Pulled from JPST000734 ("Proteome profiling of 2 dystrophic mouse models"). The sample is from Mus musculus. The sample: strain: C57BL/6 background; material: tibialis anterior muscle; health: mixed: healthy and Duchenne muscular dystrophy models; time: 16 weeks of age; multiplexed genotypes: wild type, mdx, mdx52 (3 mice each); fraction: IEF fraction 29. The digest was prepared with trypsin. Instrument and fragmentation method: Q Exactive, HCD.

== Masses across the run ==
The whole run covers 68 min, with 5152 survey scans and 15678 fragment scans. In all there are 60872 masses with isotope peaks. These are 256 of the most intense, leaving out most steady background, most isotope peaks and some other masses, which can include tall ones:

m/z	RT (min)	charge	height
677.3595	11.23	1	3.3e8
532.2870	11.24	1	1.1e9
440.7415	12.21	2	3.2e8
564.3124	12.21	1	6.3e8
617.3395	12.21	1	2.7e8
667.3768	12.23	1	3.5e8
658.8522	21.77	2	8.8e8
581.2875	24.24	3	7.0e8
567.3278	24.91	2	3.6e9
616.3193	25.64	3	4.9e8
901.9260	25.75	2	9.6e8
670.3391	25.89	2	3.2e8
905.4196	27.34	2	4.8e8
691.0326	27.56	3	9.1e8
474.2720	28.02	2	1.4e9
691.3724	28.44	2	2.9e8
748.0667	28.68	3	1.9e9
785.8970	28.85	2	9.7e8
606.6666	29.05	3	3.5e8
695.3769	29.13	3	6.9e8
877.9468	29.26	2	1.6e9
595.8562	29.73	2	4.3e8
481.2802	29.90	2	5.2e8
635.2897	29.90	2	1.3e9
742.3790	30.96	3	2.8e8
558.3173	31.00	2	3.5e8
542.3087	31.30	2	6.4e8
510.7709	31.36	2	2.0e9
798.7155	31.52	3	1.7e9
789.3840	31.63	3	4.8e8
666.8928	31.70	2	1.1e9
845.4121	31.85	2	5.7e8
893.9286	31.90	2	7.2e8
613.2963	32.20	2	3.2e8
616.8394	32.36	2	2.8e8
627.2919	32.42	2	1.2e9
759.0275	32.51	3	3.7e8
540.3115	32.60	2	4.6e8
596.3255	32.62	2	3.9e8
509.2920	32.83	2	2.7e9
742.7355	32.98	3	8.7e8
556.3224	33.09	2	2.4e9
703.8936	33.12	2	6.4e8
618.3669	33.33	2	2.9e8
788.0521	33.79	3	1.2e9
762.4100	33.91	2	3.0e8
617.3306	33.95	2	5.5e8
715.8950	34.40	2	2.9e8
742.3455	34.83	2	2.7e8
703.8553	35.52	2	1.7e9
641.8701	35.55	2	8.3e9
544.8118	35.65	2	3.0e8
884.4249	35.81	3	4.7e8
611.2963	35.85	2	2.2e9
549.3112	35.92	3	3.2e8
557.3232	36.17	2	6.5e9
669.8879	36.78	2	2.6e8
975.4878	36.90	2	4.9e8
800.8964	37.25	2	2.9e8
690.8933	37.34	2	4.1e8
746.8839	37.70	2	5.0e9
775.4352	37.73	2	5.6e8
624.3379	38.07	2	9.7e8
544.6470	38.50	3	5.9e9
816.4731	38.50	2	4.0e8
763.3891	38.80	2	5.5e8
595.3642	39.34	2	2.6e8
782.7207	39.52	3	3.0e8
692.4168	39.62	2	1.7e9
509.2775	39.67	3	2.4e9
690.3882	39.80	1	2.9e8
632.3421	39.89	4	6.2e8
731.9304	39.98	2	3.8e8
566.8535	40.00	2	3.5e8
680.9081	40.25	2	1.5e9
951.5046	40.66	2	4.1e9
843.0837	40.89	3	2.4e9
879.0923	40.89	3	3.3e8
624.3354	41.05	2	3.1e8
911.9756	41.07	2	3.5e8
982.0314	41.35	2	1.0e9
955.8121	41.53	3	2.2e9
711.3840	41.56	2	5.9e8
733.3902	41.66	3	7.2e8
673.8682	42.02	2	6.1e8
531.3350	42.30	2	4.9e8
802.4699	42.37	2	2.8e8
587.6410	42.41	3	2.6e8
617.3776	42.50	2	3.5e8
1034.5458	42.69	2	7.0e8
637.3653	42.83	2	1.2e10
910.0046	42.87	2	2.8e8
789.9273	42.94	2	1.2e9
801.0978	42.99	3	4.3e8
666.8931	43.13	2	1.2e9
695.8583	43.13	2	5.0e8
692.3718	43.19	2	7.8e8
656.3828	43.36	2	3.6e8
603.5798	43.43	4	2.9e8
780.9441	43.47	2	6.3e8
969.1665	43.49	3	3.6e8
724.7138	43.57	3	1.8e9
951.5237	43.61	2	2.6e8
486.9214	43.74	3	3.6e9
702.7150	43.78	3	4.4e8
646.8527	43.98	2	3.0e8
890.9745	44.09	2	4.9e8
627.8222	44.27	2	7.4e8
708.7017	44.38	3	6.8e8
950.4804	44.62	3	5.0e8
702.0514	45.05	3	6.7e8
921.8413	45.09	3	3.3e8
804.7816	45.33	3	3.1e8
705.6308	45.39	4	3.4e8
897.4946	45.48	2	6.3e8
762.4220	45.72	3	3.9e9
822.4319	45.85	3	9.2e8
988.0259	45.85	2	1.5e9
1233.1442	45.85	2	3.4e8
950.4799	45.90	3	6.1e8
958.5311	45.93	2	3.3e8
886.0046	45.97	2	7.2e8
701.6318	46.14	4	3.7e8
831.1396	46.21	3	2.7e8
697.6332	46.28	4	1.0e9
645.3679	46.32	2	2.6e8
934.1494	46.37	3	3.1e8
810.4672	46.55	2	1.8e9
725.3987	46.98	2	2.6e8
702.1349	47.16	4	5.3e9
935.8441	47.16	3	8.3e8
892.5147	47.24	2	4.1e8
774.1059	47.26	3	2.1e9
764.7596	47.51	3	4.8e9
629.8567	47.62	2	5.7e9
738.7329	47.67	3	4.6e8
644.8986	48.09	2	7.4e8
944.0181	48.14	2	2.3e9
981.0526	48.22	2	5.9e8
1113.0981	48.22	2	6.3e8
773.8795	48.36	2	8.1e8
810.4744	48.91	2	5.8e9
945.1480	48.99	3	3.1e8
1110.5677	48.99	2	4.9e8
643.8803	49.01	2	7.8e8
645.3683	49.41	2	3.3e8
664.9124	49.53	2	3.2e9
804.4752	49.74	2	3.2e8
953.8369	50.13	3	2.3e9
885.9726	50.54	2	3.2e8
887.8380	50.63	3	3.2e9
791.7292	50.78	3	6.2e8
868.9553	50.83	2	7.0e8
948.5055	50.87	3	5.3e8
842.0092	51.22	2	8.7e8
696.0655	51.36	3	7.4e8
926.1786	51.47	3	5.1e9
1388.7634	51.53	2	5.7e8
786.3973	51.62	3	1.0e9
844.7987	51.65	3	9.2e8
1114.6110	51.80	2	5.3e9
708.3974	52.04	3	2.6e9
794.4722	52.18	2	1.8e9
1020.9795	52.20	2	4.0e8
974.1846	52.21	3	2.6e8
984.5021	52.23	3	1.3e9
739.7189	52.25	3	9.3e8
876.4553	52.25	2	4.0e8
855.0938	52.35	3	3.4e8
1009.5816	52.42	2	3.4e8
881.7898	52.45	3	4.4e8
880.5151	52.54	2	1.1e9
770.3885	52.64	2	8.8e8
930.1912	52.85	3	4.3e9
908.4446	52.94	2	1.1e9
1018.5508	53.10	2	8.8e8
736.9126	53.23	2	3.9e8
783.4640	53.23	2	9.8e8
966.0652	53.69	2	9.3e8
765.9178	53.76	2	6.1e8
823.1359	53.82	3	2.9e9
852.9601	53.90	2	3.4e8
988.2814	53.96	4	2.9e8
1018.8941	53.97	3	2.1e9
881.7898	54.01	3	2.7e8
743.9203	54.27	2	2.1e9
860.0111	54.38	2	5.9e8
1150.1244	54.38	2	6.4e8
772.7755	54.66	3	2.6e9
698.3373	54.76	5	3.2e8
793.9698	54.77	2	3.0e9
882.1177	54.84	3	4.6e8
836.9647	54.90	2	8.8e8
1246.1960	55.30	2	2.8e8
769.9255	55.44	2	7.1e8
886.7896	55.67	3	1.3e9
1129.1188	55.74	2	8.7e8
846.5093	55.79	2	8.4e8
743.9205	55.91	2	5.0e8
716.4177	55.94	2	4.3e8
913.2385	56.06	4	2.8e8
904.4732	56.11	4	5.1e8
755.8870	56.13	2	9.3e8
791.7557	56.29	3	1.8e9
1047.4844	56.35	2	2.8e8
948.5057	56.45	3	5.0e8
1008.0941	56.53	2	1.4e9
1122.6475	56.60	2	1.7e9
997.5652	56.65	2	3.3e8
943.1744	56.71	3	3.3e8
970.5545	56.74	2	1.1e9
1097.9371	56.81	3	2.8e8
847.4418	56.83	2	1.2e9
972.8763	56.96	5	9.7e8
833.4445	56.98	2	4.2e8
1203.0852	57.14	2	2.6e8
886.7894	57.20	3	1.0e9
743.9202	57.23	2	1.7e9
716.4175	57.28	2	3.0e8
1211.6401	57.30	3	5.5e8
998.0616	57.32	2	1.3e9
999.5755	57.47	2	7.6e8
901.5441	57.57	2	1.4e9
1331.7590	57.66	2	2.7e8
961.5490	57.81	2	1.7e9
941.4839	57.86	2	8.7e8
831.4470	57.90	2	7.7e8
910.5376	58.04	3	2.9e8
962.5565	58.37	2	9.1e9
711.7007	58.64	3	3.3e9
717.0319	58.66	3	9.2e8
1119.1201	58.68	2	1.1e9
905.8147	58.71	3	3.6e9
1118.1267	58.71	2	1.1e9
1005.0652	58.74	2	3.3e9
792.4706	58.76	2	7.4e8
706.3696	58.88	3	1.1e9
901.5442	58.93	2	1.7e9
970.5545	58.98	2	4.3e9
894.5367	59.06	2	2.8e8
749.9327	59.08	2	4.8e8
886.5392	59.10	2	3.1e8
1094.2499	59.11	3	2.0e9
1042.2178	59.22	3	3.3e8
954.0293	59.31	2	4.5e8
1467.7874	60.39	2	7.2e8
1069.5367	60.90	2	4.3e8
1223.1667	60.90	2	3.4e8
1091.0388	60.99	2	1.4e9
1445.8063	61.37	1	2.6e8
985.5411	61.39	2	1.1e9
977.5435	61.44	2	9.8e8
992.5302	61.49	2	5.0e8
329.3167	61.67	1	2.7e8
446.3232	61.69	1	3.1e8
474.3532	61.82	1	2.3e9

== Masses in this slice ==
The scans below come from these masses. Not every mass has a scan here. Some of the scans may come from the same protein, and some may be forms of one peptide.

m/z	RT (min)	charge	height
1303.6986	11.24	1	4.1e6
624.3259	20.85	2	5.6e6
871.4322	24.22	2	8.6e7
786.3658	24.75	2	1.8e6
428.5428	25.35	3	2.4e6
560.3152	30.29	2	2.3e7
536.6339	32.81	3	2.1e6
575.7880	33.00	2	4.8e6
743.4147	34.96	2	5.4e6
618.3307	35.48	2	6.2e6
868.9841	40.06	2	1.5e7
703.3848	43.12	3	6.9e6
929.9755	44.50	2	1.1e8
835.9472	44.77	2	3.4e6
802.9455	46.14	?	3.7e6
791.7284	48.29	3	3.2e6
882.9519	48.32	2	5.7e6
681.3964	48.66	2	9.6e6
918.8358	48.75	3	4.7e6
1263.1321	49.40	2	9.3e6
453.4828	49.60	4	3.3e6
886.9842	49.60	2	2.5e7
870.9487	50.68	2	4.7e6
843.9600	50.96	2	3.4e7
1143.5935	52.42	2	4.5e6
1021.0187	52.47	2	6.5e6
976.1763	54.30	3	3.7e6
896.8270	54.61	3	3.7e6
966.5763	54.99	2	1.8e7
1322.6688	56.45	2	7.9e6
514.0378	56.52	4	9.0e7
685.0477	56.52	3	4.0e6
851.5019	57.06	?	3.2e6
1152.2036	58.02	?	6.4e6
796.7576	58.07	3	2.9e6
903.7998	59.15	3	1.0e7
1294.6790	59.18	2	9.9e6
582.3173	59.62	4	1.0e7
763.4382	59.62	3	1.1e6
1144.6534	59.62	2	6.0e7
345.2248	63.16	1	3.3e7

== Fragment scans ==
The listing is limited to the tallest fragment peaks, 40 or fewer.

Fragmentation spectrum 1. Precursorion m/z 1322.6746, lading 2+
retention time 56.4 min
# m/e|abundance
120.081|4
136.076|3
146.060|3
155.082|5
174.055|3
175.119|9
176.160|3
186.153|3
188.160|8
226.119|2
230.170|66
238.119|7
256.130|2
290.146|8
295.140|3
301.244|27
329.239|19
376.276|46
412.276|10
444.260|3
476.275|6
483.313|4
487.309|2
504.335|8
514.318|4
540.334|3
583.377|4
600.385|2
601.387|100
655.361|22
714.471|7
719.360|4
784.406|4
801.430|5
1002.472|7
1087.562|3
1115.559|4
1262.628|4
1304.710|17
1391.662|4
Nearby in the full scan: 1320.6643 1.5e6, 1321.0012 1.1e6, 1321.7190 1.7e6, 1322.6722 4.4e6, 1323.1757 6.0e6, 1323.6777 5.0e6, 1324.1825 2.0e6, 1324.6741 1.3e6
Peak identities: y1 +K(+229.16) 376.276; y2 +Q 504.335; y3 +P 601.387; y4 +I 714.471; b1 +(+229.16)-V 329.239; b2 +M(+15.99) 476.275; b5 +AGD 719.360; y2-NH3 487.309; y3-H2O 583.377; b2-CH4SO 412.276; b3-CH4SO 483.313; b4-CH4SO 540.334; b5-CH4SO 655.361; b6-CH4SO 784.406; b7-CH4SO 1002.472; b8-CH4SO 1115.559; b9-CH4SO 1262.628; b10-CH4SO 1391.662; a1 301.244; int GP 155.082; int PQ 226.119; int PGT-H2O 238.119; int PGT 256.130; imm. F 120.081; imm. Y 136.076; intact tag 230.170
Interpretation: (+229.16)-VM(+15.99)AGDEW(+31.99)LFEGPGTYIPQK(+229.16)
Confidence in the match: outside chance, 35%

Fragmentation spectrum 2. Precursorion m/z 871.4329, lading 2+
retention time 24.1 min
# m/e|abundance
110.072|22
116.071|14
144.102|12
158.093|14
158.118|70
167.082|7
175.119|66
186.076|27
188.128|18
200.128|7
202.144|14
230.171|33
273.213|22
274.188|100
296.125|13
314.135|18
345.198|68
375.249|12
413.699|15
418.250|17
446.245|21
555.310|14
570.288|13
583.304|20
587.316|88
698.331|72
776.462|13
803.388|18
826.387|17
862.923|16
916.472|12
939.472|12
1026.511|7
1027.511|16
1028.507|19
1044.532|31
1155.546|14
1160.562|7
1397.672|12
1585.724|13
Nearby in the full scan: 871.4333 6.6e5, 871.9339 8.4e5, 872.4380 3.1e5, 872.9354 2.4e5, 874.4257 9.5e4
Peak identities: y1 +R 175.119; y2 +V 274.188; y5 +PSE 587.316; y7 +SE 803.388; y8 +L 916.472; y9 +Q 1044.532; y12 +THD 1397.672; b1 +(+229.16)-D 345.198; b2 +T 446.245; b3 +H 583.304; b4 +D 698.331; b5 +Q 826.387; b6 +L 939.472; b7 +S 1026.511; b8 +E 1155.546; y1-NH3 158.093; y5-NH3 570.288; y9-NH3 1027.511; a2 418.250; a3 555.310; p-NH3^2 862.923; int SEP-H2O 296.125; int SEP 314.135; imm. H 110.072; intact tag 230.171; y9-NH3 13C 1028.507
Interpretation: (+229.16)-DTHDQLSEPSEVR
Confidence in the match: secure, 99%

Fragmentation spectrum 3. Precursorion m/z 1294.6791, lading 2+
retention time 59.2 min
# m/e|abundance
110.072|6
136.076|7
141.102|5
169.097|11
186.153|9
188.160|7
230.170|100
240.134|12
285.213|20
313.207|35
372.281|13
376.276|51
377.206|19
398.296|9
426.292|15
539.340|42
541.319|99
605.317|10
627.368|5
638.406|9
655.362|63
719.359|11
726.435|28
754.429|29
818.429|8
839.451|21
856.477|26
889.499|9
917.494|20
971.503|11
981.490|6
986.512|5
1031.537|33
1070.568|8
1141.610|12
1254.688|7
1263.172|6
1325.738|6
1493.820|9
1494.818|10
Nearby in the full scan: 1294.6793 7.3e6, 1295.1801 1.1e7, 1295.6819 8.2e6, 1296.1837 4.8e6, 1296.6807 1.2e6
Peak identities: y1 +K(+229.16) 376.276; y2 +Y 539.340; y3 +V 638.406; y4 +W(+31.99) 856.477; y5 +D 971.503; y6 +V 1070.568; y7 +A 1141.610; y8 +I 1254.688; y9 +A 1325.738; y11 +PA 1493.820; b1 +(+229.16)-M(+15.99) 377.206; b3 +ID 605.317; b4 +N 719.359; b5 +V 818.429; b6 +Y 981.490; y4-NH3 839.451; b2-CH4SO 426.292; b3-CH4SO 541.319; b4-CH4SO 655.362; b5-CH4SO 754.429; b6-CH4SO 917.494; b7-CH4SO 1031.537; int PAA 240.134; imm. Y 136.076; intact tag 230.170; y11 13C 1494.818
Interpretation: (+229.16)-M(+15.99)IDNVYNPAAIAVDW(+31.99)VYK(+229.16)
Confidence in the match: probable, 90%

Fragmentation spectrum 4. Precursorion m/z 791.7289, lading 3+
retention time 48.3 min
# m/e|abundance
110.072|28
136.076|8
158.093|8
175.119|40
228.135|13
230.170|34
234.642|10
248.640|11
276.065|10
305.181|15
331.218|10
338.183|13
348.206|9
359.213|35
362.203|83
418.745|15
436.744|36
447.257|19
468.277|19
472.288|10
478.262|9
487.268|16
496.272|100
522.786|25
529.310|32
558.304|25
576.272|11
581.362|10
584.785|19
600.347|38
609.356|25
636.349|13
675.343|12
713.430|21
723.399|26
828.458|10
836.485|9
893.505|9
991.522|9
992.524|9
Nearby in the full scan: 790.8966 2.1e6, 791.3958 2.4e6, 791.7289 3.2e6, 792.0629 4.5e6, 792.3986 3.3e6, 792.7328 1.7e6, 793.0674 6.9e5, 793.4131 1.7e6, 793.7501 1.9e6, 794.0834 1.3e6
Peak identities: nothing assigned
Interpretation: no reliable match

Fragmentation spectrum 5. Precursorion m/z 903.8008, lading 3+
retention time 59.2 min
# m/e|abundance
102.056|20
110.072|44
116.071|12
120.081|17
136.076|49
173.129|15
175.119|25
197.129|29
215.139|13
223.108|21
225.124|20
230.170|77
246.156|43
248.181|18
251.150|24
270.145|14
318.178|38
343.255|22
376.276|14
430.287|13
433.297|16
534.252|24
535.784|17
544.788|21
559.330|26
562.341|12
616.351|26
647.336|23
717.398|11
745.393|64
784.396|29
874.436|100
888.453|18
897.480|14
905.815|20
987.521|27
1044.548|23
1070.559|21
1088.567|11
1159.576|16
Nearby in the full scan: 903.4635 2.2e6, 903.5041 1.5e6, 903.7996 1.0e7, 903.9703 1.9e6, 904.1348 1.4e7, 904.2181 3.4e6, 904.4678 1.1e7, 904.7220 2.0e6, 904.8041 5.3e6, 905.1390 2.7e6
Peak identities: y1 +R 175.119; y2 +E(+14.02) 318.178; y4 +SE 534.252; y5 +L 647.336; y6 +H 784.396; y7 +L 897.480; y8 +F 1044.548; y9 +D 1159.576; b1 +(+229.16)-I 343.255; b2 +S 430.287; b3 +E 559.330; b4 +G 616.351; b5 +E 745.393; b6 +E 874.436; b7 +L 987.521; b8 +T 1088.567; b8-H2O 1070.559; a5 717.398; int LT-H2O 197.129; int LT 215.139; int LH 251.150; imm. E 102.056; imm. H 110.072; imm. F 120.081; imm. Y 136.076; intact tag 230.170
Interpretation: (+229.16)-ISEGEELTVSYIDFLHLSEE(+14.02)R
Confidence in the match: favoured, 80%
Alternative assignments: (+229.16)-ISEGEELTVSYIDFLHLSE(+14.02)ER (outside chance, 10%)
Same sequence; the site is what is uncertain.

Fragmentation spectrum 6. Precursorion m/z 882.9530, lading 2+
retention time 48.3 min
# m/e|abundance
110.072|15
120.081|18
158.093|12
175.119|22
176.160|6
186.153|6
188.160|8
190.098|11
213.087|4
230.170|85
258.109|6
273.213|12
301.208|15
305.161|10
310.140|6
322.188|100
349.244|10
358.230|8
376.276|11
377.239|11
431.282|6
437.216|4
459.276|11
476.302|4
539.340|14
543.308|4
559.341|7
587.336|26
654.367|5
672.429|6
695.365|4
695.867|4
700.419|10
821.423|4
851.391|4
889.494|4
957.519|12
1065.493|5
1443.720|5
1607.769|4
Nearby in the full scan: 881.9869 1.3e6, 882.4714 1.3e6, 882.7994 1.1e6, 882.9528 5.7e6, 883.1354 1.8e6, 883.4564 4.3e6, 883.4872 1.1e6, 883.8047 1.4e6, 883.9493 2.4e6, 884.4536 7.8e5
Peak identities: y1 +R 175.119; y2 +F 322.188; y3 +D 437.216; y8 1065.493; b1 +(+229.16)-A 301.208; b2 +G 358.230; b3 +T 459.276; b4 +Q 587.336; b5 +I 700.419; b7 +E(+14.02)N 957.519; b11 1443.720; y1-NH3 158.093; y2-NH3 305.161; a1 273.213; a3 431.282; a4 559.341; a5 672.429; int E(+14.02)N 258.109; imm. F 120.081; intact tag 230.170
Interpretation: (+229.16)-AGTQIE(+14.02)NIEEDFR
Confidence in the match: favoured, 80%

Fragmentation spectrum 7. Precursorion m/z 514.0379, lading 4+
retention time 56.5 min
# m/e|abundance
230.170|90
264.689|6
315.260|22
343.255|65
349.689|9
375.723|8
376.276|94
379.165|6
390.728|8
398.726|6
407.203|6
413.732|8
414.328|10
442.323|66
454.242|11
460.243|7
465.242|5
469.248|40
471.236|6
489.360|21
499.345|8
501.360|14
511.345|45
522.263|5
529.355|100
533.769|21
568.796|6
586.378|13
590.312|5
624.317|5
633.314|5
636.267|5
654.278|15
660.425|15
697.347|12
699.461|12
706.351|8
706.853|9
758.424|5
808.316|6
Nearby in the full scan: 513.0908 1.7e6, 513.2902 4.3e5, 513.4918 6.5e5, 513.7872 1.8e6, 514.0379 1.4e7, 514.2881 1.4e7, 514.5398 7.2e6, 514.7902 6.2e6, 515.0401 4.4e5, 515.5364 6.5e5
Peak identities: y1 +K(+229.16) 376.276; y2 +L 489.360; y4 +GN 660.425; y11^2 706.351; b1 +(+229.16)-L 343.255; b2 +V 442.323; b3 +S 529.355; b5 +IG 699.461; y3-NH3 586.378; y5-NH3 758.424; y9-H2O^2 633.314; y11-H2O^2 697.347; b3-H2O 511.345; a1 315.260; a2 414.328; a3 501.360; intact tag 230.170; y11^2 13C 706.853
Interpretation: (+229.16)-LVSIGAEEIVDGNLK(+229.16) with a calcium ion in place of two protons (+37.947 Da) (unlocalised)
Confidence in the match: probable, 90%

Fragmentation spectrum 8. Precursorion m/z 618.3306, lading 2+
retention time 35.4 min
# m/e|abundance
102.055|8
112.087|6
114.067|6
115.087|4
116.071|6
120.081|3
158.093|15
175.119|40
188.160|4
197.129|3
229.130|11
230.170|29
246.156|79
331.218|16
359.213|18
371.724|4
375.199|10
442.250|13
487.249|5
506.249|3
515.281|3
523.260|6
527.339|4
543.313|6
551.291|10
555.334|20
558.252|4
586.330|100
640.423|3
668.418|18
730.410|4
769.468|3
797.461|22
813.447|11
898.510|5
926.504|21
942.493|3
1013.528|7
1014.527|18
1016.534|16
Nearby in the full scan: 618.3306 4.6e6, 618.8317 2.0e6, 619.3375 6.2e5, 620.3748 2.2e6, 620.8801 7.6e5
Peak identities: y1 +R 175.119; y2 +A 246.156; y3 +E 375.199; y6 +LLE 730.410; b1 +(+229.16)-E 359.213; b2 +M(+15.99) 506.249; y1-NH3 158.093; y2-NH3 229.130; y7-CH4SO 813.447; b2-CH4SO 442.250; b3-CH4SO 555.334; b4-CH4SO 668.418; b5-CH4SO 797.461; b6-CH4SO 926.504; a1 331.218; p-CH4SO^2 586.330; imm. E 102.055; imm. R-NH3 112.087; intact tag 230.170
Interpretation: (+229.16)-EM(+15.99)LLEEAR
Confidence in the match: secure, 99%

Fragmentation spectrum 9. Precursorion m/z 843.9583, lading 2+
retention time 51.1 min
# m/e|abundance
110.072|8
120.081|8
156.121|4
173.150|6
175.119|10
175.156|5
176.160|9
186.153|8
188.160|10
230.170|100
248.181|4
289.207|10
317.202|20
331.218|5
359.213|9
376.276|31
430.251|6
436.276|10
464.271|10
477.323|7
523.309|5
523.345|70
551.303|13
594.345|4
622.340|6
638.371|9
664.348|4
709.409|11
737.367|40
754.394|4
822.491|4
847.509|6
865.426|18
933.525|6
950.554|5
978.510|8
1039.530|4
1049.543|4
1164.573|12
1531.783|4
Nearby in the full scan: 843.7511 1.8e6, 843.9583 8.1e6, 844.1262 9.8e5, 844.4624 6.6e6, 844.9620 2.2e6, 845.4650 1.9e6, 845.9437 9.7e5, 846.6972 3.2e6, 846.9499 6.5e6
Peak identities: y1 +K(+229.16) 376.276; y2 +F 523.345; y3 +D 638.371; y4 +A 709.409; y5 +I 822.491; y6 +Q 950.554; b1 +(+229.16)-S 317.202; b2 +F 464.271; b3 +S 551.303; b4 +A 622.340; b5 +D 737.367; b6 +Q 865.426; b7 +I 978.510; b8 +A 1049.543; b9 +D 1164.573; y6-NH3 933.525; a1 289.207; a2 436.276; a3 523.309; a4 594.345; imm. F 120.081; intact tag 230.170
Interpretation: (+229.16)-SFSADQIADFK(+229.16)
Confidence in the match: secure, 99%

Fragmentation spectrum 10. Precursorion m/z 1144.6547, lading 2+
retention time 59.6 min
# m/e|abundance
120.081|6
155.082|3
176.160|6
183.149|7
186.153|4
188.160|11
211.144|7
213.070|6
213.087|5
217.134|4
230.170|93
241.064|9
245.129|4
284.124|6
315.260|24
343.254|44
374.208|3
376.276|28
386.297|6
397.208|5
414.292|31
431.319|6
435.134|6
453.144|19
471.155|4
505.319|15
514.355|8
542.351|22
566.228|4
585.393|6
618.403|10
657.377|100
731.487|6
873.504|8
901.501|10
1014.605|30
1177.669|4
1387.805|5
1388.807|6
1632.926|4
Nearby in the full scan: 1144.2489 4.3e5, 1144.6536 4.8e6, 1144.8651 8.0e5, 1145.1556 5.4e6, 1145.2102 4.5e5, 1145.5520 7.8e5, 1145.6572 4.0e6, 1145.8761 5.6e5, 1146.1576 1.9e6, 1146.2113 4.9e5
Peak identities: y1 +K(+229.16) 376.276; y2 +E 505.319; y3 +L 618.403; y4 +L 731.487; y7 +PGE 1014.605; y8 +Y 1177.669; y10 +PL 1387.805; b1 +(+229.16)-L 343.254; b2 +A 414.292; b3 +Q 542.351; b4 +D 657.377; b6 +PF 901.501; a1 315.260; a2 386.297; a3 514.355; a6 873.504; int PG 155.082; int PL-CO 183.149; int PL 211.144; int DP 213.087; int PF-CO 217.134; int PF 245.129; int PGE 284.124; int PLY 374.208; int PGEL 397.208; imm. F 120.081; intact tag 230.170; y10 13C 1388.807
Interpretation: (+229.16)-LAQDPFPLYPGELLEK(+229.16)
Confidence in the match: secure, 99%

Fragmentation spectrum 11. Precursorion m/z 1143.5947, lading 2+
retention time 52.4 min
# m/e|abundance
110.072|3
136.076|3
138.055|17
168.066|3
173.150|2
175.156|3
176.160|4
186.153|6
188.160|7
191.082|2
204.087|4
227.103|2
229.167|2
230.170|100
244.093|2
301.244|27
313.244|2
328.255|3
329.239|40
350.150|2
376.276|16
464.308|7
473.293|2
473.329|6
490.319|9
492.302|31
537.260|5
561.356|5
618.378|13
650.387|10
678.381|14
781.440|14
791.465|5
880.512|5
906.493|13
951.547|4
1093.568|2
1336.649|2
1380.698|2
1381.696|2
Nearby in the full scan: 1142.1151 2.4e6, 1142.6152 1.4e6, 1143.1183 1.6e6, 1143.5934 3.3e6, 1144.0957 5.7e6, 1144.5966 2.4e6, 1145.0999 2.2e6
Peak identities: y1 +K(+229.16) 376.276; y2 +N 490.319; y3 +A 561.356; y4 +G 618.378; y5 +Y 781.440; y6 +V 880.512; y7 +A 951.547; y11 1380.698; b1 +(+229.16)-V 329.239; b2 +Y 492.302; b3 +W 678.381; b4 +I 791.465; b5 +D 906.493; y2-NH3 473.293; a1 301.244; a2 464.308; a3 650.387; int EN 244.093; int YW 350.150; imm. Y 136.076; intact tag 230.170; y11 13C 1381.696
Interpretation: (+229.16)-VYWIDGENEAVYGANK(+229.16)
Confidence in the match: secure, 99%

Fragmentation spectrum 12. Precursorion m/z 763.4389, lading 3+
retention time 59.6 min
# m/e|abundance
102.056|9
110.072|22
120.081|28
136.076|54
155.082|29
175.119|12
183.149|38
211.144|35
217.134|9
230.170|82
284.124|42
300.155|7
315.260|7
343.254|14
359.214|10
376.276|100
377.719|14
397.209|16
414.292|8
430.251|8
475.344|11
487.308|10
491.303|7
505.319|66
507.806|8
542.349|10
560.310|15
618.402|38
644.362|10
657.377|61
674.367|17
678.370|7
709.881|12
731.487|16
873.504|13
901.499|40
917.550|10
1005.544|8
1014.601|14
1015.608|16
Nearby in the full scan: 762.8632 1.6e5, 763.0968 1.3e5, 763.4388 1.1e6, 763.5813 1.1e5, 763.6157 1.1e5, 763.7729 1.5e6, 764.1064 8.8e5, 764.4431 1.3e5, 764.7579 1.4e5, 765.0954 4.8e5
Same neutral mass as scan 10, in a different charge state and at about the same time. Shared peaks include that scan's b3, b4, b6, y1, y2, y3, y4 and y7.
Peak identities: y1 +K(+229.16) 376.276; y2 +E 505.319; y3 +L 618.402; y4 +L 731.487; y6 +GE 917.550; y7 +P 1014.601; y7^2 507.806; b1 +(+229.16)-L 343.254; b2 +A 414.292; b3 +Q 542.349; b4 +D 657.377; b6 +PF 901.499; y2-H2O 487.308; a1 315.260; a6 873.504; int PG 155.082; int PL-CO 183.149; int PL 211.144; int PGE 284.124; int GEL 300.155; int PGEL 397.209; imm. E 102.056; imm. F 120.081; imm. Y 136.076; intact tag 230.170; y7 13C 1015.608
Interpretation: (+229.16)-LAQDPFPLYPGELLEK(+229.16)
Confidence in the match: secure, 99%

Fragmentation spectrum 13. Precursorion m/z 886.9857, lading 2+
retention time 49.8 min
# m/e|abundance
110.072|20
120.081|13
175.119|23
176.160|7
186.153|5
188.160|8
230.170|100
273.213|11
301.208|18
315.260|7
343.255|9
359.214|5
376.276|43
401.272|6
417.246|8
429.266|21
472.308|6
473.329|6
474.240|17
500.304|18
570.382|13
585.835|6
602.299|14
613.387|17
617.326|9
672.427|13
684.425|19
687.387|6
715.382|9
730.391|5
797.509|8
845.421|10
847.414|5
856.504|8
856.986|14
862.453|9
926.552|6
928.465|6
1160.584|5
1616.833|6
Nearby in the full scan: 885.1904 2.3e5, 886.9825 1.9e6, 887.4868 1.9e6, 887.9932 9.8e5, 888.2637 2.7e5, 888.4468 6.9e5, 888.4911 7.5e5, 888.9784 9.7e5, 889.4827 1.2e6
Peak identities: y1 +R 175.119; y3 +LE 417.246; y5 +AE 617.326; y7 +TE 847.414; y10 +AIE 1160.584; b1 +(+229.16)-A 301.208; b2 +Q 429.266; b3 +A 500.304; b4 +L 613.387; b5 +A 684.425; b6 +I 797.509; b7 +E 926.552; a1 273.213; a2 401.272; a3 472.308; intact tag 230.170
Interpretation: (+229.16)-AQALAIETEAELER
Confidence in the match: secure, 99%

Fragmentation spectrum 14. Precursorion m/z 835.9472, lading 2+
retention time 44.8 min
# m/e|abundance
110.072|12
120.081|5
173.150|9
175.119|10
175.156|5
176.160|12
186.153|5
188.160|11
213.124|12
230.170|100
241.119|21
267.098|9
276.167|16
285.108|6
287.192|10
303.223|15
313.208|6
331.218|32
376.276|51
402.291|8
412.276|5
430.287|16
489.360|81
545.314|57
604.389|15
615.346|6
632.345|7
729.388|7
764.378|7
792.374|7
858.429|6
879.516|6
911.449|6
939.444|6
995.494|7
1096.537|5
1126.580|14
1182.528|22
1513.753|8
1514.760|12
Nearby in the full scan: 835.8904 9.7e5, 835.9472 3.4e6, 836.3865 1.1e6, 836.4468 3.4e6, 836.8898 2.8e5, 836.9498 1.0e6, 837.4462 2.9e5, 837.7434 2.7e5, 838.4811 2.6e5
Peak identities: y1 +K(+229.16) 376.276; y2 +L 489.360; y3 +D 604.389; y5 +FQ 879.516; y7 +SC(+57.02) 1126.580; b1 +(+229.16)-T 331.218; b2 +V 430.287; b3 +D 545.314; b4 +S 632.345; b5 +C(+57.02) 792.374; b6 +F 939.444; b8 +QD 1182.528; b2-H2O 412.276; a1 303.223; a2 402.291; a5 764.378; a6 911.449; imm. F 120.081; intact tag 230.170
Interpretation: (+229.16)-TVDSC(+57.02)FQDLK(+229.16)
Confidence in the match: secure, 99%

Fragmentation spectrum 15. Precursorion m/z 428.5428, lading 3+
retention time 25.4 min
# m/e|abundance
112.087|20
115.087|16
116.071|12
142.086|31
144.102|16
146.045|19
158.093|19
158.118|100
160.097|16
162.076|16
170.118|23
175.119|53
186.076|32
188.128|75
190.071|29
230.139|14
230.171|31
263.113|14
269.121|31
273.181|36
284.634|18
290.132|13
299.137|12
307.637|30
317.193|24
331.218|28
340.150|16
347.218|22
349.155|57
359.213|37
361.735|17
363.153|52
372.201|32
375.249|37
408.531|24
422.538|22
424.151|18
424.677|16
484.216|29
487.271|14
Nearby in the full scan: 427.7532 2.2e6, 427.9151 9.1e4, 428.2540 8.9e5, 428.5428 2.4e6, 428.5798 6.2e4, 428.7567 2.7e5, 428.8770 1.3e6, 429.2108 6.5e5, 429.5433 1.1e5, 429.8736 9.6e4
Peak identities: y1 +R 175.119; y3 +AA 317.193; b1 +(+229.16)-E 359.213; b2 +Q 487.271; y1-NH3 158.093; a1 331.218; p-H2O^3 422.538; imm. R-NH3 112.087; intact tag 230.171
Interpretation: (+229.16)-EQAELEAAR, carrying a calcium ion in place of two protons (+37.947 Da) at an undetermined site
Confidence in the match: probable, 90%

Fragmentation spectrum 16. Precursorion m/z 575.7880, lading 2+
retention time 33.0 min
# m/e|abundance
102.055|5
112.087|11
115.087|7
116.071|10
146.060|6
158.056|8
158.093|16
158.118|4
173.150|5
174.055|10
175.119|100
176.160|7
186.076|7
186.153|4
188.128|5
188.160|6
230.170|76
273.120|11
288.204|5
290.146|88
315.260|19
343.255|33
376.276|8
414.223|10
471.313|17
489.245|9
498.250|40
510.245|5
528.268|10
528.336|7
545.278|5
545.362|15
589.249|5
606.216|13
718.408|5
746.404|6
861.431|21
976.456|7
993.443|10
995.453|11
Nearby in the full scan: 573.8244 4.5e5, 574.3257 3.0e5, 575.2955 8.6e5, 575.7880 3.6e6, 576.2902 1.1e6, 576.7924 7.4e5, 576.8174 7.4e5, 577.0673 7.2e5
Peak identities: y1 +R 175.119; y2 +D 290.146; b1 +(+229.16)-L 343.255; b2 +Q 471.313; b4 +M(+15.99)Q 746.404; b5 +D 861.431; b6 +D 976.456; y1-NH3 158.093; y2-NH3 273.120; a1 315.260; a4 718.408; imm. R-NH3 112.087; intact tag 230.170
Interpretation: (+229.16)-LQM(+15.99)QDDR
Confidence in the match: secure, 98%

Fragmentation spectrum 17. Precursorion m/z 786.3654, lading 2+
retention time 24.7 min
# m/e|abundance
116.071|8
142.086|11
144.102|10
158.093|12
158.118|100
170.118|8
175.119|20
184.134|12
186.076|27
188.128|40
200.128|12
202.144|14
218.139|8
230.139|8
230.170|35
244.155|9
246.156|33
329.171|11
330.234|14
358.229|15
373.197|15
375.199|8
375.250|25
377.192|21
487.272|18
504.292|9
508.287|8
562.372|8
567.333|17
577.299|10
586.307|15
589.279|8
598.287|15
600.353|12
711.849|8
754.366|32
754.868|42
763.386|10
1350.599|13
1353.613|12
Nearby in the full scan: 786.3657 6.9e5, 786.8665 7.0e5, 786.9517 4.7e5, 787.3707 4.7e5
Peak identities: y1 +R 175.119; y2 +A 246.156; y3 +E 375.199; b1 +(+229.16)-Q 358.229; b2 +E 487.272; b3 +L 600.353; b4 +M(+31.99) 763.386; y1-NH3 158.093; a1 330.234; p-CH4SO^2 754.366; intact tag 230.170; p-CH4SO^2 13C 754.868
Interpretation: (+229.16)-QELM(+31.99)ASM(+15.99)EEAR
Confidence in the match: probable, 90%

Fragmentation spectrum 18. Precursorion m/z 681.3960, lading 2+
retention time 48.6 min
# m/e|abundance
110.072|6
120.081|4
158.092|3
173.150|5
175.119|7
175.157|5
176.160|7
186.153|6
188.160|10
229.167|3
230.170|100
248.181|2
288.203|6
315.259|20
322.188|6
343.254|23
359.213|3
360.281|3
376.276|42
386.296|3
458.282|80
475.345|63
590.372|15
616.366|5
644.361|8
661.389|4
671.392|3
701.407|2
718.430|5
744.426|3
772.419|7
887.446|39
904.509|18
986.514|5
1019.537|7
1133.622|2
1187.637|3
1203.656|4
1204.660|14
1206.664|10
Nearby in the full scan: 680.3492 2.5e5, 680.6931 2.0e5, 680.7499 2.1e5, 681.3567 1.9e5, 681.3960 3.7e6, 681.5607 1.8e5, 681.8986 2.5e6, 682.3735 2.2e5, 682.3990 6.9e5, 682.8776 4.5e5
Peak identities: y1 +K(+229.16) 376.276; y2 +V 475.345; y3 +D 590.372; y4 +Q 718.430; y5 +W 904.509; y6 +D 1019.537; b1 +(+229.16)-L 343.254; b2 +D 458.282; b3 +W 644.361; b4 +Q 772.419; b5 +D 887.446; b6 +V 986.514; y4-NH3 701.407; a1 315.259; a3 616.366; a4 744.426; intact tag 230.170
Interpretation: (+229.16)-LDWQDVK(+229.16)
Confidence in the match: secure, 99%

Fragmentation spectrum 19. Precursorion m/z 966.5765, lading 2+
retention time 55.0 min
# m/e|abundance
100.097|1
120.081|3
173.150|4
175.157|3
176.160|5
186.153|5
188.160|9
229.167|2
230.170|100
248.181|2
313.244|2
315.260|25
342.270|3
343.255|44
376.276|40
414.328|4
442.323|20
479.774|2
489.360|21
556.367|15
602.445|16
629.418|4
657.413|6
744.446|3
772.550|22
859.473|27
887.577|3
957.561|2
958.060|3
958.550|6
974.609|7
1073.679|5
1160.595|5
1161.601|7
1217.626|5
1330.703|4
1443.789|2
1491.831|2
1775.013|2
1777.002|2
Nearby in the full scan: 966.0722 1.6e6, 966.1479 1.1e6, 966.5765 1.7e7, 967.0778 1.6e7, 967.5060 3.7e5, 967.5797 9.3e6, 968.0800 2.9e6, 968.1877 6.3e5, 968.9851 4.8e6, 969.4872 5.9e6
Peak identities: y1 +K(+229.16) 376.276; y2 +L 489.360; y3 +L 602.445; y5 +GI 772.550; y6 +D 887.577; y7 +S 974.609; y8 +V 1073.679; b1 +(+229.16)-I 343.255; b2 +V 442.323; b3 +N 556.367; b4 +T 657.413; b5 +S 744.446; b6 +D 859.473; b7 +V 958.550; b9 +SD 1160.595; b10 +G 1217.626; b11 +I 1330.703; b12 +L 1443.789; a1 315.260; a2 414.328; a4 629.418; p-H2O^2 957.561; p-NH3^2 958.060; intact tag 230.170; b9 13C 1161.601
Interpretation: (+229.16)-IVNTSDVSDGILLK(+229.16)
Confidence in the match: secure, 99%

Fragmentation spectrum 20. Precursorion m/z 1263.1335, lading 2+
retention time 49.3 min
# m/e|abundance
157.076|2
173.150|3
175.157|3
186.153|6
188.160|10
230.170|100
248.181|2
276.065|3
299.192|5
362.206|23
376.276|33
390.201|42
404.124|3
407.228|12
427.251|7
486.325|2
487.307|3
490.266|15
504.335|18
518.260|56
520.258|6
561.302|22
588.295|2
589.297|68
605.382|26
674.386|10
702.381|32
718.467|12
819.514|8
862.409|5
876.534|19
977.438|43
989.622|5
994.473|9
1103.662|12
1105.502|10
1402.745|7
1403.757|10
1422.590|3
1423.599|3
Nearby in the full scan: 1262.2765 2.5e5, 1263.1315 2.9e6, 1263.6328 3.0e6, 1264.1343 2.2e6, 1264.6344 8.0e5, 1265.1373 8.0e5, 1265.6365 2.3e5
Peak identities: y1 +K(+229.16) 376.276; y2 +Q 504.335; y3 +T 605.382; y4 +L 718.467; y5 +T 819.514; y6 +G 876.534; y7 +L 989.622; y8 +N 1103.662; b1 +(+229.16)-C(+57.02) 390.201; b2 +Q 518.260; b3 +A 589.297; b4 +I 702.381; b5 +C(+57.02) 862.409; b6 +D 977.438; b7 +Q 1105.502; b9 +W(+15.99)D 1422.590; y2-H2O 486.325; y2-NH3 487.307; y10-H2O 1402.745; a1 362.206; a2 490.266; a3 561.302; a4 674.386; int C(+57.02)D 276.065; int C(+57.02)DQ 404.124; intact tag 230.170; y10-H2O 13C 1403.757; b9 13C 1423.599
Interpretation: (+229.16)-C(+57.02)QAIC(+57.02)DQW(+15.99)DNLGTLTQK(+229.16)
Confidence in the match: favoured, 75%

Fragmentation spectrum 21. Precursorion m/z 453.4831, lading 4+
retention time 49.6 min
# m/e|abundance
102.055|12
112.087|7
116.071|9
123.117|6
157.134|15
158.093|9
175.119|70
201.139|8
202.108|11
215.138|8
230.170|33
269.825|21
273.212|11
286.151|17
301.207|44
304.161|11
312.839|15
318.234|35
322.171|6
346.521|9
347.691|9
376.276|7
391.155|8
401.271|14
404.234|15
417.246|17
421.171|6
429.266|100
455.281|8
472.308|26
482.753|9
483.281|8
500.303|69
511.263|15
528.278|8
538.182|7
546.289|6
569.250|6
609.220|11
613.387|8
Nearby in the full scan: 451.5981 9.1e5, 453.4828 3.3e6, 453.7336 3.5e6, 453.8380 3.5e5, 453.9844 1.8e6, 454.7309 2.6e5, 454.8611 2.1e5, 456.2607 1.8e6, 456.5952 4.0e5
Against scan 13, this peptide measures about 37.95 Da heavier. Recurring here: scan 13's b1, b2, b3, b4, y1 and y3.
Peak identities: y1 +R 175.119; y2 +E 304.161; y3 +L 417.246; y4 +E 546.289; b1 +(+229.16)-A 301.207; b2 +Q 429.266; b3 +A 500.303; b4 +L 613.387; y1-NH3 158.093; y2-H2O 286.151; y4-H2O 528.278; b3-NH3 483.281; a1 273.212; a2 401.271; a3 472.308; imm. E 102.055; imm. R-NH3 112.087; intact tag 230.170
Interpretation: (+229.16)-AQALAIETEAELER + a calcium ion in place of two protons (+37.947 Da) (site open)
Confidence in the match: probable, 90%

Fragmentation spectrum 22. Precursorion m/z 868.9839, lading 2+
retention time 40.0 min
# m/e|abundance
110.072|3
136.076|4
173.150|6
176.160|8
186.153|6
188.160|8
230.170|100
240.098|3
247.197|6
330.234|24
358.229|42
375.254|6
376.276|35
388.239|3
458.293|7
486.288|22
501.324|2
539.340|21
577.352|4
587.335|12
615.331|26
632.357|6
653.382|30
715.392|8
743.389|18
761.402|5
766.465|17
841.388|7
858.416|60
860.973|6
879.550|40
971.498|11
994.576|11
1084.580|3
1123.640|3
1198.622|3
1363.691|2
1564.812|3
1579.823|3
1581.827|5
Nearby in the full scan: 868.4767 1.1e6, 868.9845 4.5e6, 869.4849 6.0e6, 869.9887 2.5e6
Peak identities: y1 +K(+229.16) 376.276; y2 +Y 539.340; y3 +N 653.382; y4 +I 766.465; y5 +I 879.550; y6 +N(+0.98) 994.576; b1 +(+229.16)-Q 358.229; b2 +Q 486.288; b3 +E 615.331; b4 +Q 743.389; b5 +N(+0.98) 858.416; b6 +I 971.498; b7 +I 1084.580; b8 +N 1198.622; b5-NH3 841.388; a1 330.234; a2 458.293; a3 587.335; a4 715.392; imm. Y 136.076; intact tag 230.170
Interpretation: (+229.16)-QQEQN(+0.98)IINYK(+229.16)
Confidence in the match: secure, 99%

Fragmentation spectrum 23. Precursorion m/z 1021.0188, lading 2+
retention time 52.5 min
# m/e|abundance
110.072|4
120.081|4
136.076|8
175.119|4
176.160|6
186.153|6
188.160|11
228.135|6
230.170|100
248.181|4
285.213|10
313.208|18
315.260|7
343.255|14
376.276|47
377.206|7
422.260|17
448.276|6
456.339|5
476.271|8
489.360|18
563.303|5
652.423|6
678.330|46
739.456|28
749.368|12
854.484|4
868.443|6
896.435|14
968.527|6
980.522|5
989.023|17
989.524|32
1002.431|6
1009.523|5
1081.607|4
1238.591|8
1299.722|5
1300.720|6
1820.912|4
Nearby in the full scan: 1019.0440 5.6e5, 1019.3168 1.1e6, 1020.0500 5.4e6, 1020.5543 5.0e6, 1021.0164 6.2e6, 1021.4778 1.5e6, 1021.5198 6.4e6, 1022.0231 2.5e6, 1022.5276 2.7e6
Peak identities: y1 +K(+229.16) 376.276; y2 +L 489.360; y3 +Y 652.423; y4 +S 739.456; y5 +D 854.484; y6 +N 968.527; y7 +L 1081.607; y9 +AF 1299.722; b1 +(+229.16)-M(+15.99) 377.206; b2-CH4SO 476.271; b3-CH4SO 563.303; b4-CH4SO 678.330; b5-CH4SO 749.368; b6-CH4SO 896.435; b7-CH4SO 1009.523; b9-CH4SO 1238.591; p-CH4SO^2 989.023; imm. F 120.081; imm. Y 136.076; intact tag 230.170; p-CH4SO^2 13C 989.524; y9 13C 1300.720
Interpretation: (+229.16)-M(+15.99)YSDAFLNDSYLK(+229.16)
Confidence in the match: secure, 99%

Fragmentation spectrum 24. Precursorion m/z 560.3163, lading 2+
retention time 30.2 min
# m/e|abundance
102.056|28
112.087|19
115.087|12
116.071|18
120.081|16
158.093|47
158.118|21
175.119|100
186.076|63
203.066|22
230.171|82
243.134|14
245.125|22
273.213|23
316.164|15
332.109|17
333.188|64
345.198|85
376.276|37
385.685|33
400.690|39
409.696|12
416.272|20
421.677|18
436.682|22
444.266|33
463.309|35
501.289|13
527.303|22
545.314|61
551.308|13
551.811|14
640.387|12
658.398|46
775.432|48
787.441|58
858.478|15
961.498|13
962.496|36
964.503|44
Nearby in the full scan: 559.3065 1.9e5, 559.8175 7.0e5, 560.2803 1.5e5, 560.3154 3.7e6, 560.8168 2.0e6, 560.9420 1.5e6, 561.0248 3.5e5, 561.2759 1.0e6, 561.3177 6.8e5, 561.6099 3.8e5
Peak identities: y1 +R 175.119; y3 +AS 333.188; y7 775.432; b1 +(+229.16)-D 345.198; b2 +V 444.266; b3 +T 545.314; b4 +L 658.398; b5 +E 787.441; b6 +A 858.478; y1-NH3 158.093; y2-NH3 245.125; y3-NH3 316.164; b3-H2O 527.303; b4-H2O 640.387; a2 416.272; p-H2O^2 551.308; int LE 243.134; imm. E 102.056; imm. R-NH3 112.087; intact tag 230.171; p-H2O^2 13C 551.811
Interpretation: (+229.16)-DVTLEASR
Confidence in the match: secure, 99%

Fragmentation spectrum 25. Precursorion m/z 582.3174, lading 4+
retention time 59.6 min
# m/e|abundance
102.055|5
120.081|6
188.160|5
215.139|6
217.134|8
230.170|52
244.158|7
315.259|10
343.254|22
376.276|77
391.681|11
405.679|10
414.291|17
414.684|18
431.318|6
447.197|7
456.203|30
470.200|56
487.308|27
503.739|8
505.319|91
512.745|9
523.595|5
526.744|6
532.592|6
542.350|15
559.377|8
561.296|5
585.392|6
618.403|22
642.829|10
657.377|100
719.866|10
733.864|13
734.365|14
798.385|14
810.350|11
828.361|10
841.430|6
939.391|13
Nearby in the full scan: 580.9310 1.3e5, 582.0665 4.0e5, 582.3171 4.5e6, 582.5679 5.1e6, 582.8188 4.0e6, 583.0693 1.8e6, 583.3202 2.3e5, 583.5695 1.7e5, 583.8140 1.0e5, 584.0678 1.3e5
Peak identities: y1 +K(+229.16) 376.276; y2 +E 505.319; y3 +L 618.403; b1 +(+229.16)-L 343.254; b2 +A 414.291; b3 +Q 542.350; b4 +D 657.377; y2-H2O 487.308; y2-H2O^2 244.158; a1 315.259; imm. E 102.055; imm. F 120.081; intact tag 230.170
Interpretation: (+229.16)-LAQDPFPLYPGELLEK(+229.16) with a calcium ion in place of two protons (+37.947 Da); the site is not settled
Confidence in the match: uncertain, 40%

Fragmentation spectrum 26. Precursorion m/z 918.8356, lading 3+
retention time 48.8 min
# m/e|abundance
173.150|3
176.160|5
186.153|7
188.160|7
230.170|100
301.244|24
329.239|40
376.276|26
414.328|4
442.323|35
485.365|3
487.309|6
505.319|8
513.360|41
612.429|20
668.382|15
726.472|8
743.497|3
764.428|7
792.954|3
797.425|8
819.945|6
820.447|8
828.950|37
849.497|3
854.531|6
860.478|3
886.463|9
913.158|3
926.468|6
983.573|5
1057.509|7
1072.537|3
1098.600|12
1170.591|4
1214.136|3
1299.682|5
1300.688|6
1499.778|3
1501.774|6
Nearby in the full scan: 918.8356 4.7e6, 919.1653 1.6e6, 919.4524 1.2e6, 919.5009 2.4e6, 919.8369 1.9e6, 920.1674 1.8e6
Peak identities: y1 +K(+229.16) 376.276; y2 +E 505.319; y3 +Y 668.382; y4 +E 797.425; y5 +E 926.468; y6 +M 1057.509; y7 +L 1170.591; y8^2 +K(+229.16) 764.428; y9^2 +E 828.950; y10^2 +N(+0.98) 886.463; b1 +(+229.16)-V 329.239; b2 +L 442.323; b3 +A 513.360; b4 +V 612.429; b5 +N 726.472; b6 +Q 854.531; b7 +E 983.573; b8 +N(+0.98) 1098.600; b10^2 +EK(+229.16) 792.954; b11^2 +L 849.497; y2-H2O 487.309; y9-H2O^2 819.945; a1 301.244; a2 414.328; a3 485.365; p-NH3^3 913.158; intact tag 230.170; y9-H2O^2 13C 820.447
Interpretation: (+229.16)-VLAVNQEN(+0.98)EK(+229.16)LMEEYEK(+229.16)
Confidence in the match: secure, 99%

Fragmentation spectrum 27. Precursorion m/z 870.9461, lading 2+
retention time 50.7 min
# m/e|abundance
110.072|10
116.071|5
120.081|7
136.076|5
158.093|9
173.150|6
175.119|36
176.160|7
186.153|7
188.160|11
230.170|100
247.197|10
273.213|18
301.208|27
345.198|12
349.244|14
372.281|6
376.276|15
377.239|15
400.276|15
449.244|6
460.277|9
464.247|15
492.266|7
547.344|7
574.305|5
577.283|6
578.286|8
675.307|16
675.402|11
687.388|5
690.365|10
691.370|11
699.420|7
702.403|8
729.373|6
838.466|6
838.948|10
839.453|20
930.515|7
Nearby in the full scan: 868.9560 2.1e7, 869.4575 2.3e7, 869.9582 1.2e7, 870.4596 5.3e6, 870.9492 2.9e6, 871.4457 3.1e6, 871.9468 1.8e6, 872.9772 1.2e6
Peak identities: y1 +R 175.119; y5 675.307; b1 +(+229.16)-A 301.208; b2 +V 400.276; b3 +F 547.344; b4 +Q 675.402; b5 +Y 838.466; y1-NH3 158.093; a1 273.213; a2 372.281; imm. F 120.081; imm. Y 136.076; intact tag 230.170
Interpretation: (+229.16)-AVFQYIDE(+14.02)NQDR
Confidence in the match: favoured, 70%
Alternative assignments: (+229.16)-AVFQYIDENQD(+14.02)R (outside chance, 15%)
Same sequence; the site is what is uncertain.

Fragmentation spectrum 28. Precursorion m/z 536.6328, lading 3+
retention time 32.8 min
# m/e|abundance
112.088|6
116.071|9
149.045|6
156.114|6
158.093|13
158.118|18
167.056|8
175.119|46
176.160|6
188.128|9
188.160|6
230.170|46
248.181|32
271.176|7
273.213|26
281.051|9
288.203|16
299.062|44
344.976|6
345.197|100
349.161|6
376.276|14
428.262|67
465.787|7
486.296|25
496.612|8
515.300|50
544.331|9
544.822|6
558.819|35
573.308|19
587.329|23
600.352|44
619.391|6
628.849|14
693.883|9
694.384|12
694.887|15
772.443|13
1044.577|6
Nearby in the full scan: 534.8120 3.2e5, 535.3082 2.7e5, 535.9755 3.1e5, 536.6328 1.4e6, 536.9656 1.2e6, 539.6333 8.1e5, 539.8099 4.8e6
Peak identities: y1 +R 175.119; y2 +I 288.203; b1 +(+229.16)-D 345.197; b3 +LD 573.308; b4^2 +K(+229.16) 465.787; b6^2 +AD 558.819; b7^2 +G 587.329; y1-NH3 158.093; y2-NH3 271.176; y4-CH4SO 428.262; p-CH4SO^3 515.300; int DK(+229.16)A 544.331; imm. R-NH3 112.088; intact tag 230.170
Interpretation: (+229.16)-DLDK(+229.16)ADGM(+15.99)IR
Confidence in the match: secure, 99%

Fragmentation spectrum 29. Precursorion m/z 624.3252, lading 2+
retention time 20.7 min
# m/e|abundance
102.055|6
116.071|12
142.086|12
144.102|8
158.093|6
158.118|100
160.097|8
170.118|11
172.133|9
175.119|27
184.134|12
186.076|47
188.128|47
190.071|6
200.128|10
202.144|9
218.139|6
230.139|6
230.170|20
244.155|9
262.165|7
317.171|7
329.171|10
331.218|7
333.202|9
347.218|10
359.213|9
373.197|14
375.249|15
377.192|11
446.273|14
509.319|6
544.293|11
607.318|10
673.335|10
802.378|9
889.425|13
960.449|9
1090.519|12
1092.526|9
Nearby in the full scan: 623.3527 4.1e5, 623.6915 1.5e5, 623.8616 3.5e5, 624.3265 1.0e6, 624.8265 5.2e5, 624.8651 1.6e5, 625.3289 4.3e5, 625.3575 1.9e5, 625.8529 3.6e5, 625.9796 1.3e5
Peak identities: y1 +R 175.119; y4 +SAI 446.273; b1 +(+229.16)-E 359.213; b4 +GGA 544.293; b5 +E 673.335; b6 +E 802.378; b8 +SA 960.449; y1-NH3 158.093; a1 331.218; imm. E 102.055; intact tag 230.170
Interpretation: (+229.16)-EGGAEESAIR
Confidence in the match: secure, 99%

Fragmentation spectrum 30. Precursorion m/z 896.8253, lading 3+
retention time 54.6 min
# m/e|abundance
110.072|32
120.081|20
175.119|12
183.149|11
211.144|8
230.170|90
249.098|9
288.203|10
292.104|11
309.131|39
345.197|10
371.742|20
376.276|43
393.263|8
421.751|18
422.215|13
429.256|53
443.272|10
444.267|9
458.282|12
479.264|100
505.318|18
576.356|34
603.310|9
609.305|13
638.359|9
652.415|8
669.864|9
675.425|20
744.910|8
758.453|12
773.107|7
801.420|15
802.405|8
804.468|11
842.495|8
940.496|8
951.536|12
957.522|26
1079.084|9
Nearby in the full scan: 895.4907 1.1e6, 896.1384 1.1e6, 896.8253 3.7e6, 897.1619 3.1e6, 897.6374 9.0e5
Peak identities: y1 +K(+229.16) 376.276; y2 +E 505.318; y3 +A 576.356; y4 +V 675.425; y5 +E 804.468; y6 +F 951.536; b4 842.495; b4^2 421.751; b5 +D 957.522; b5^2 479.264; b9^2 669.864; b5-NH3 940.496; int PI-CO 183.149; int PI 211.144; imm. F 120.081; intact tag 230.170
Interpretation: (+229.16)-LRK(+100.02)DDPIGNLNTAFEVAEK(+229.16)
Confidence in the match: favoured, 75%

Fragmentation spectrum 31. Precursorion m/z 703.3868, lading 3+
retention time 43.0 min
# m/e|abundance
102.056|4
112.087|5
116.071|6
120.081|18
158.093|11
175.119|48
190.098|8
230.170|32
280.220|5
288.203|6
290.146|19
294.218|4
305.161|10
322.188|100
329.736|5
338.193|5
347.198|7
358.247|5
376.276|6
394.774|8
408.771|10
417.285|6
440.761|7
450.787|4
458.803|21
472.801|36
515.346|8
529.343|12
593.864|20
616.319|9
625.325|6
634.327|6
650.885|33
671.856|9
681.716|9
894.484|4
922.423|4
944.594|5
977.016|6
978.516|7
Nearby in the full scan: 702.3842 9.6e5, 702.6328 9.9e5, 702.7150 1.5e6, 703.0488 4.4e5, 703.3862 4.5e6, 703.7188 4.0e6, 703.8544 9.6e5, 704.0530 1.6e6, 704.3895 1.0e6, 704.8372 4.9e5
Peak identities: y1 +R 175.119; y2 +F 322.188; y7 922.423; b1^2 +(+229.16)-K(+229.16) 294.218; b2^2 +A 329.736; b3^2 +G 358.247; b4^2 +T 408.771; b5 +Q 944.594; b5^2 472.801; b6^2 +I 529.343; b7^2 +E 593.864; b8^2 +N 650.885; y1-NH3 158.093; y2-NH3 305.161; imm. E 102.056; imm. R-NH3 112.087; imm. F 120.081; intact tag 230.170
Interpretation: (+229.16)-K(+229.16)AGTQIENIEEDFR
Confidence in the match: secure, 99%

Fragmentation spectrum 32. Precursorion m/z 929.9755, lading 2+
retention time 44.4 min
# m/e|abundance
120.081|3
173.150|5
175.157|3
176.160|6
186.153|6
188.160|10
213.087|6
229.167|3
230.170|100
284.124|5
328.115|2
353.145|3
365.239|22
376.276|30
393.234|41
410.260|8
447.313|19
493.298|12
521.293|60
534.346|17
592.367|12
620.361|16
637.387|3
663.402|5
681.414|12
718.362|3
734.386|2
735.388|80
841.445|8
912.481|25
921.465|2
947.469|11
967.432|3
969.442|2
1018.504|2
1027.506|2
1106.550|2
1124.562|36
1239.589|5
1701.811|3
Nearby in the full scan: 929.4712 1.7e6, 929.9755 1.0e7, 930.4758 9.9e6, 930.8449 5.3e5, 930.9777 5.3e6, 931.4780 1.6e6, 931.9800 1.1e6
Peak identities: y1 +K(+229.16) 376.276; y2 +A 447.313; y3 +S 534.346; y4 +F 681.414; y5 +C(+57.02) 841.445; y6 +A 912.481; y7 +D 1027.506; y8 +P 1124.562; y9 +D 1239.589; b1 +(+229.16)-Y 393.234; b2 +Q 521.293; b3 +V 620.361; b4 +D 735.388; b6 +PD 947.469; b7 +A 1018.504; y4-H2O 663.402; y8-H2O 1106.550; b4-NH3 718.362; a1 365.239; a2 493.298; a3 592.367; p-NH3^2 921.465; int DP 213.087; int PDA 284.124; int DPD 328.115; imm. F 120.081; intact tag 230.170
Interpretation: (+229.16)-YQVDPDAC(+57.02)FSAK(+229.16)
Confidence in the match: secure, 99%

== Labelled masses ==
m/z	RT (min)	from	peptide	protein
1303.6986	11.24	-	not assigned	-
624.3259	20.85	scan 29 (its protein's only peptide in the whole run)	(+229.16)-EGGAEESAIR	Sec24c (rests on one peptide)
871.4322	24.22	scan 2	(+229.16)-DTHDQLSEPSEVR	Plec
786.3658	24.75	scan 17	(+229.16)-QELM(+31.99)ASM(+15.99)EEAR	Plec
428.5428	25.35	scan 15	(+229.16)-EQAELEAAR plus a calcium ion in place of two protons (+37.947 Da), site not determined	Plec
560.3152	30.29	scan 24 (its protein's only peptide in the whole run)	(+229.16)-DVTLEASR	Ppp2r2d (or a close relative) (rests on one peptide)
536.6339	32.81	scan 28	(+229.16)-DLDK(+229.16)ADGM(+15.99)IR	Plec
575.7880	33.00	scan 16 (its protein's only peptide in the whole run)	(+229.16)-LQM(+15.99)QDDR	Rassf4 (rests on one peptide)
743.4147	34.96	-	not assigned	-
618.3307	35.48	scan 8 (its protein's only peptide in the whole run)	(+229.16)-EM(+15.99)LLEEAR	Ccpg1 (rests on one peptide)
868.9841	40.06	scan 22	(+229.16)-QQEQN(+0.98)IINYK(+229.16)	Actn3
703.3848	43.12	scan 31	(+229.16)-K(+229.16)AGTQIENIEEDFR	Actn3 (or a close relative)
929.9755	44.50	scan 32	(+229.16)-YQVDPDAC(+57.02)FSAK(+229.16)	Vdac1
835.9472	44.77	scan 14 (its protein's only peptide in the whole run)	(+229.16)-TVDSC(+57.02)FQDLK(+229.16)	Lztfl1 (rests on one peptide)
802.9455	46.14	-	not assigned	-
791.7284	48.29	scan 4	not assigned	-
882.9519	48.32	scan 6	(+229.16)-AGTQIE(+14.02)NIEEDFR (uncertain)	Actn3 (or a close relative), if the peptide is right
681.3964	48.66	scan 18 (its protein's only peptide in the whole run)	(+229.16)-LDWQDVK(+229.16)	Mrps5 (rests on one peptide)
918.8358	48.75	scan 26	(+229.16)-VLAVNQEN(+0.98)EK(+229.16)LMEEYEK(+229.16)	Actn3
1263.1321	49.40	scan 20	(+229.16)-C(+57.02)QAIC(+57.02)DQW(+15.99)DNLGTLTQK(+229.16) (uncertain)	Actn3, if the peptide is right
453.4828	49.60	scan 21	(+229.16)-AQALAIETEAELER plus a calcium ion in place of two protons (+37.947 Da), site not determined	Mvp
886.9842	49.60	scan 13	(+229.16)-AQALAIETEAELER	Mvp
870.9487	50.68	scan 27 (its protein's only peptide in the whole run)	(+229.16)-AVFQYIDE(+14.02)NQDR (site uncertain)	Cndp2 (rests on one peptide)
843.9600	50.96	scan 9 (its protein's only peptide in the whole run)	(+229.16)-SFSADQIADFK(+229.16)	Myl1 (or a close relative) (rests on one peptide)
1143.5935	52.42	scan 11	(+229.16)-VYWIDGENEAVYGANK(+229.16)	Vldlr
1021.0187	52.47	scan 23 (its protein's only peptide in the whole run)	(+229.16)-M(+15.99)YSDAFLNDSYLK(+229.16)	Stag1 (or a close relative) (rests on one peptide)
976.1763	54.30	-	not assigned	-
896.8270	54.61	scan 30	(+229.16)-LRK(+100.02)DDPIGNLNTAFEVAEK(+229.16) (uncertain)	Actn3, if the peptide is right
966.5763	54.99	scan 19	(+229.16)-IVNTSDVSDGILLK(+229.16)	Vps13c
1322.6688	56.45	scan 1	(+229.16)-VM(+15.99)AGDEW(+31.99)LFEGPGTYIPQK(+229.16) (only a guess)	Mvp, if the peptide is right
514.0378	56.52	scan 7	(+229.16)-LVSIGAEEIVDGNLK(+229.16) plus a calcium ion in place of two protons (+37.947 Da), site not determined	Actn3
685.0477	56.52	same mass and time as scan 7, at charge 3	(+229.16)-LVSIGAEEIVDGNLK(+229.16) + a calcium ion in place of two protons (+37.947 Da) (site open)	Actn3
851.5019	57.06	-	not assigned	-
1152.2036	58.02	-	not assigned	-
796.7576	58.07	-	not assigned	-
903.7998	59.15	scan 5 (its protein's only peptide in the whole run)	(+229.16)-ISEGEELTVSYIDFLHLSEE(+14.02)R (site uncertain)	Smyd1 (rests on one peptide)
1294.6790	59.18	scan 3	(+229.16)-M(+15.99)IDNVYNPAAIAVDW(+31.99)VYK(+229.16)	Vldlr
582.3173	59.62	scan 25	(+229.16)-LAQDPFPLYPGELLEK(+229.16) with a calcium ion in place of two protons (+37.947 Da); the site is not settled (only a guess)	Mvp, if the peptide is right
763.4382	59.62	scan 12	(+229.16)-LAQDPFPLYPGELLEK(+229.16)	Mvp
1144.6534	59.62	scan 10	(+229.16)-LAQDPFPLYPGELLEK(+229.16)	Mvp
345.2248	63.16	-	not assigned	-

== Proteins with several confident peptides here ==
- Scans 2, 15, 17 and 28: 4 peptides of Plectin (Plec, Q9QXS1). These scans cover residues 589-598, 2108-2116, 2691-2701 and 3976-3988 of its 4691 residues.
- Scans 3 and 11: 2 peptides of Very low-density lipoprotein receptor (Vldlr, P98156). These scans cover residues 508-525 and 657-672 of its 873 residues.
- Scans 7, 22, 26 and 31: 4 peptides of Alpha-actinin-3 (Actn3, O88990). These scans cover residues 60-73, 120-134, 278-294 and 686-695 of its 900 residues. 1 of the peptides could also come from a close relative. Scans 6, 20 and 30 may belong here too.
- Scans 10, 12, 13 and 21: 2 peptides of Major vault protein (Mvp, Q9EQK5). These scans cover residues 92-107 and 748-761 of its 861 residues. Scans 1 and 25 may belong here too.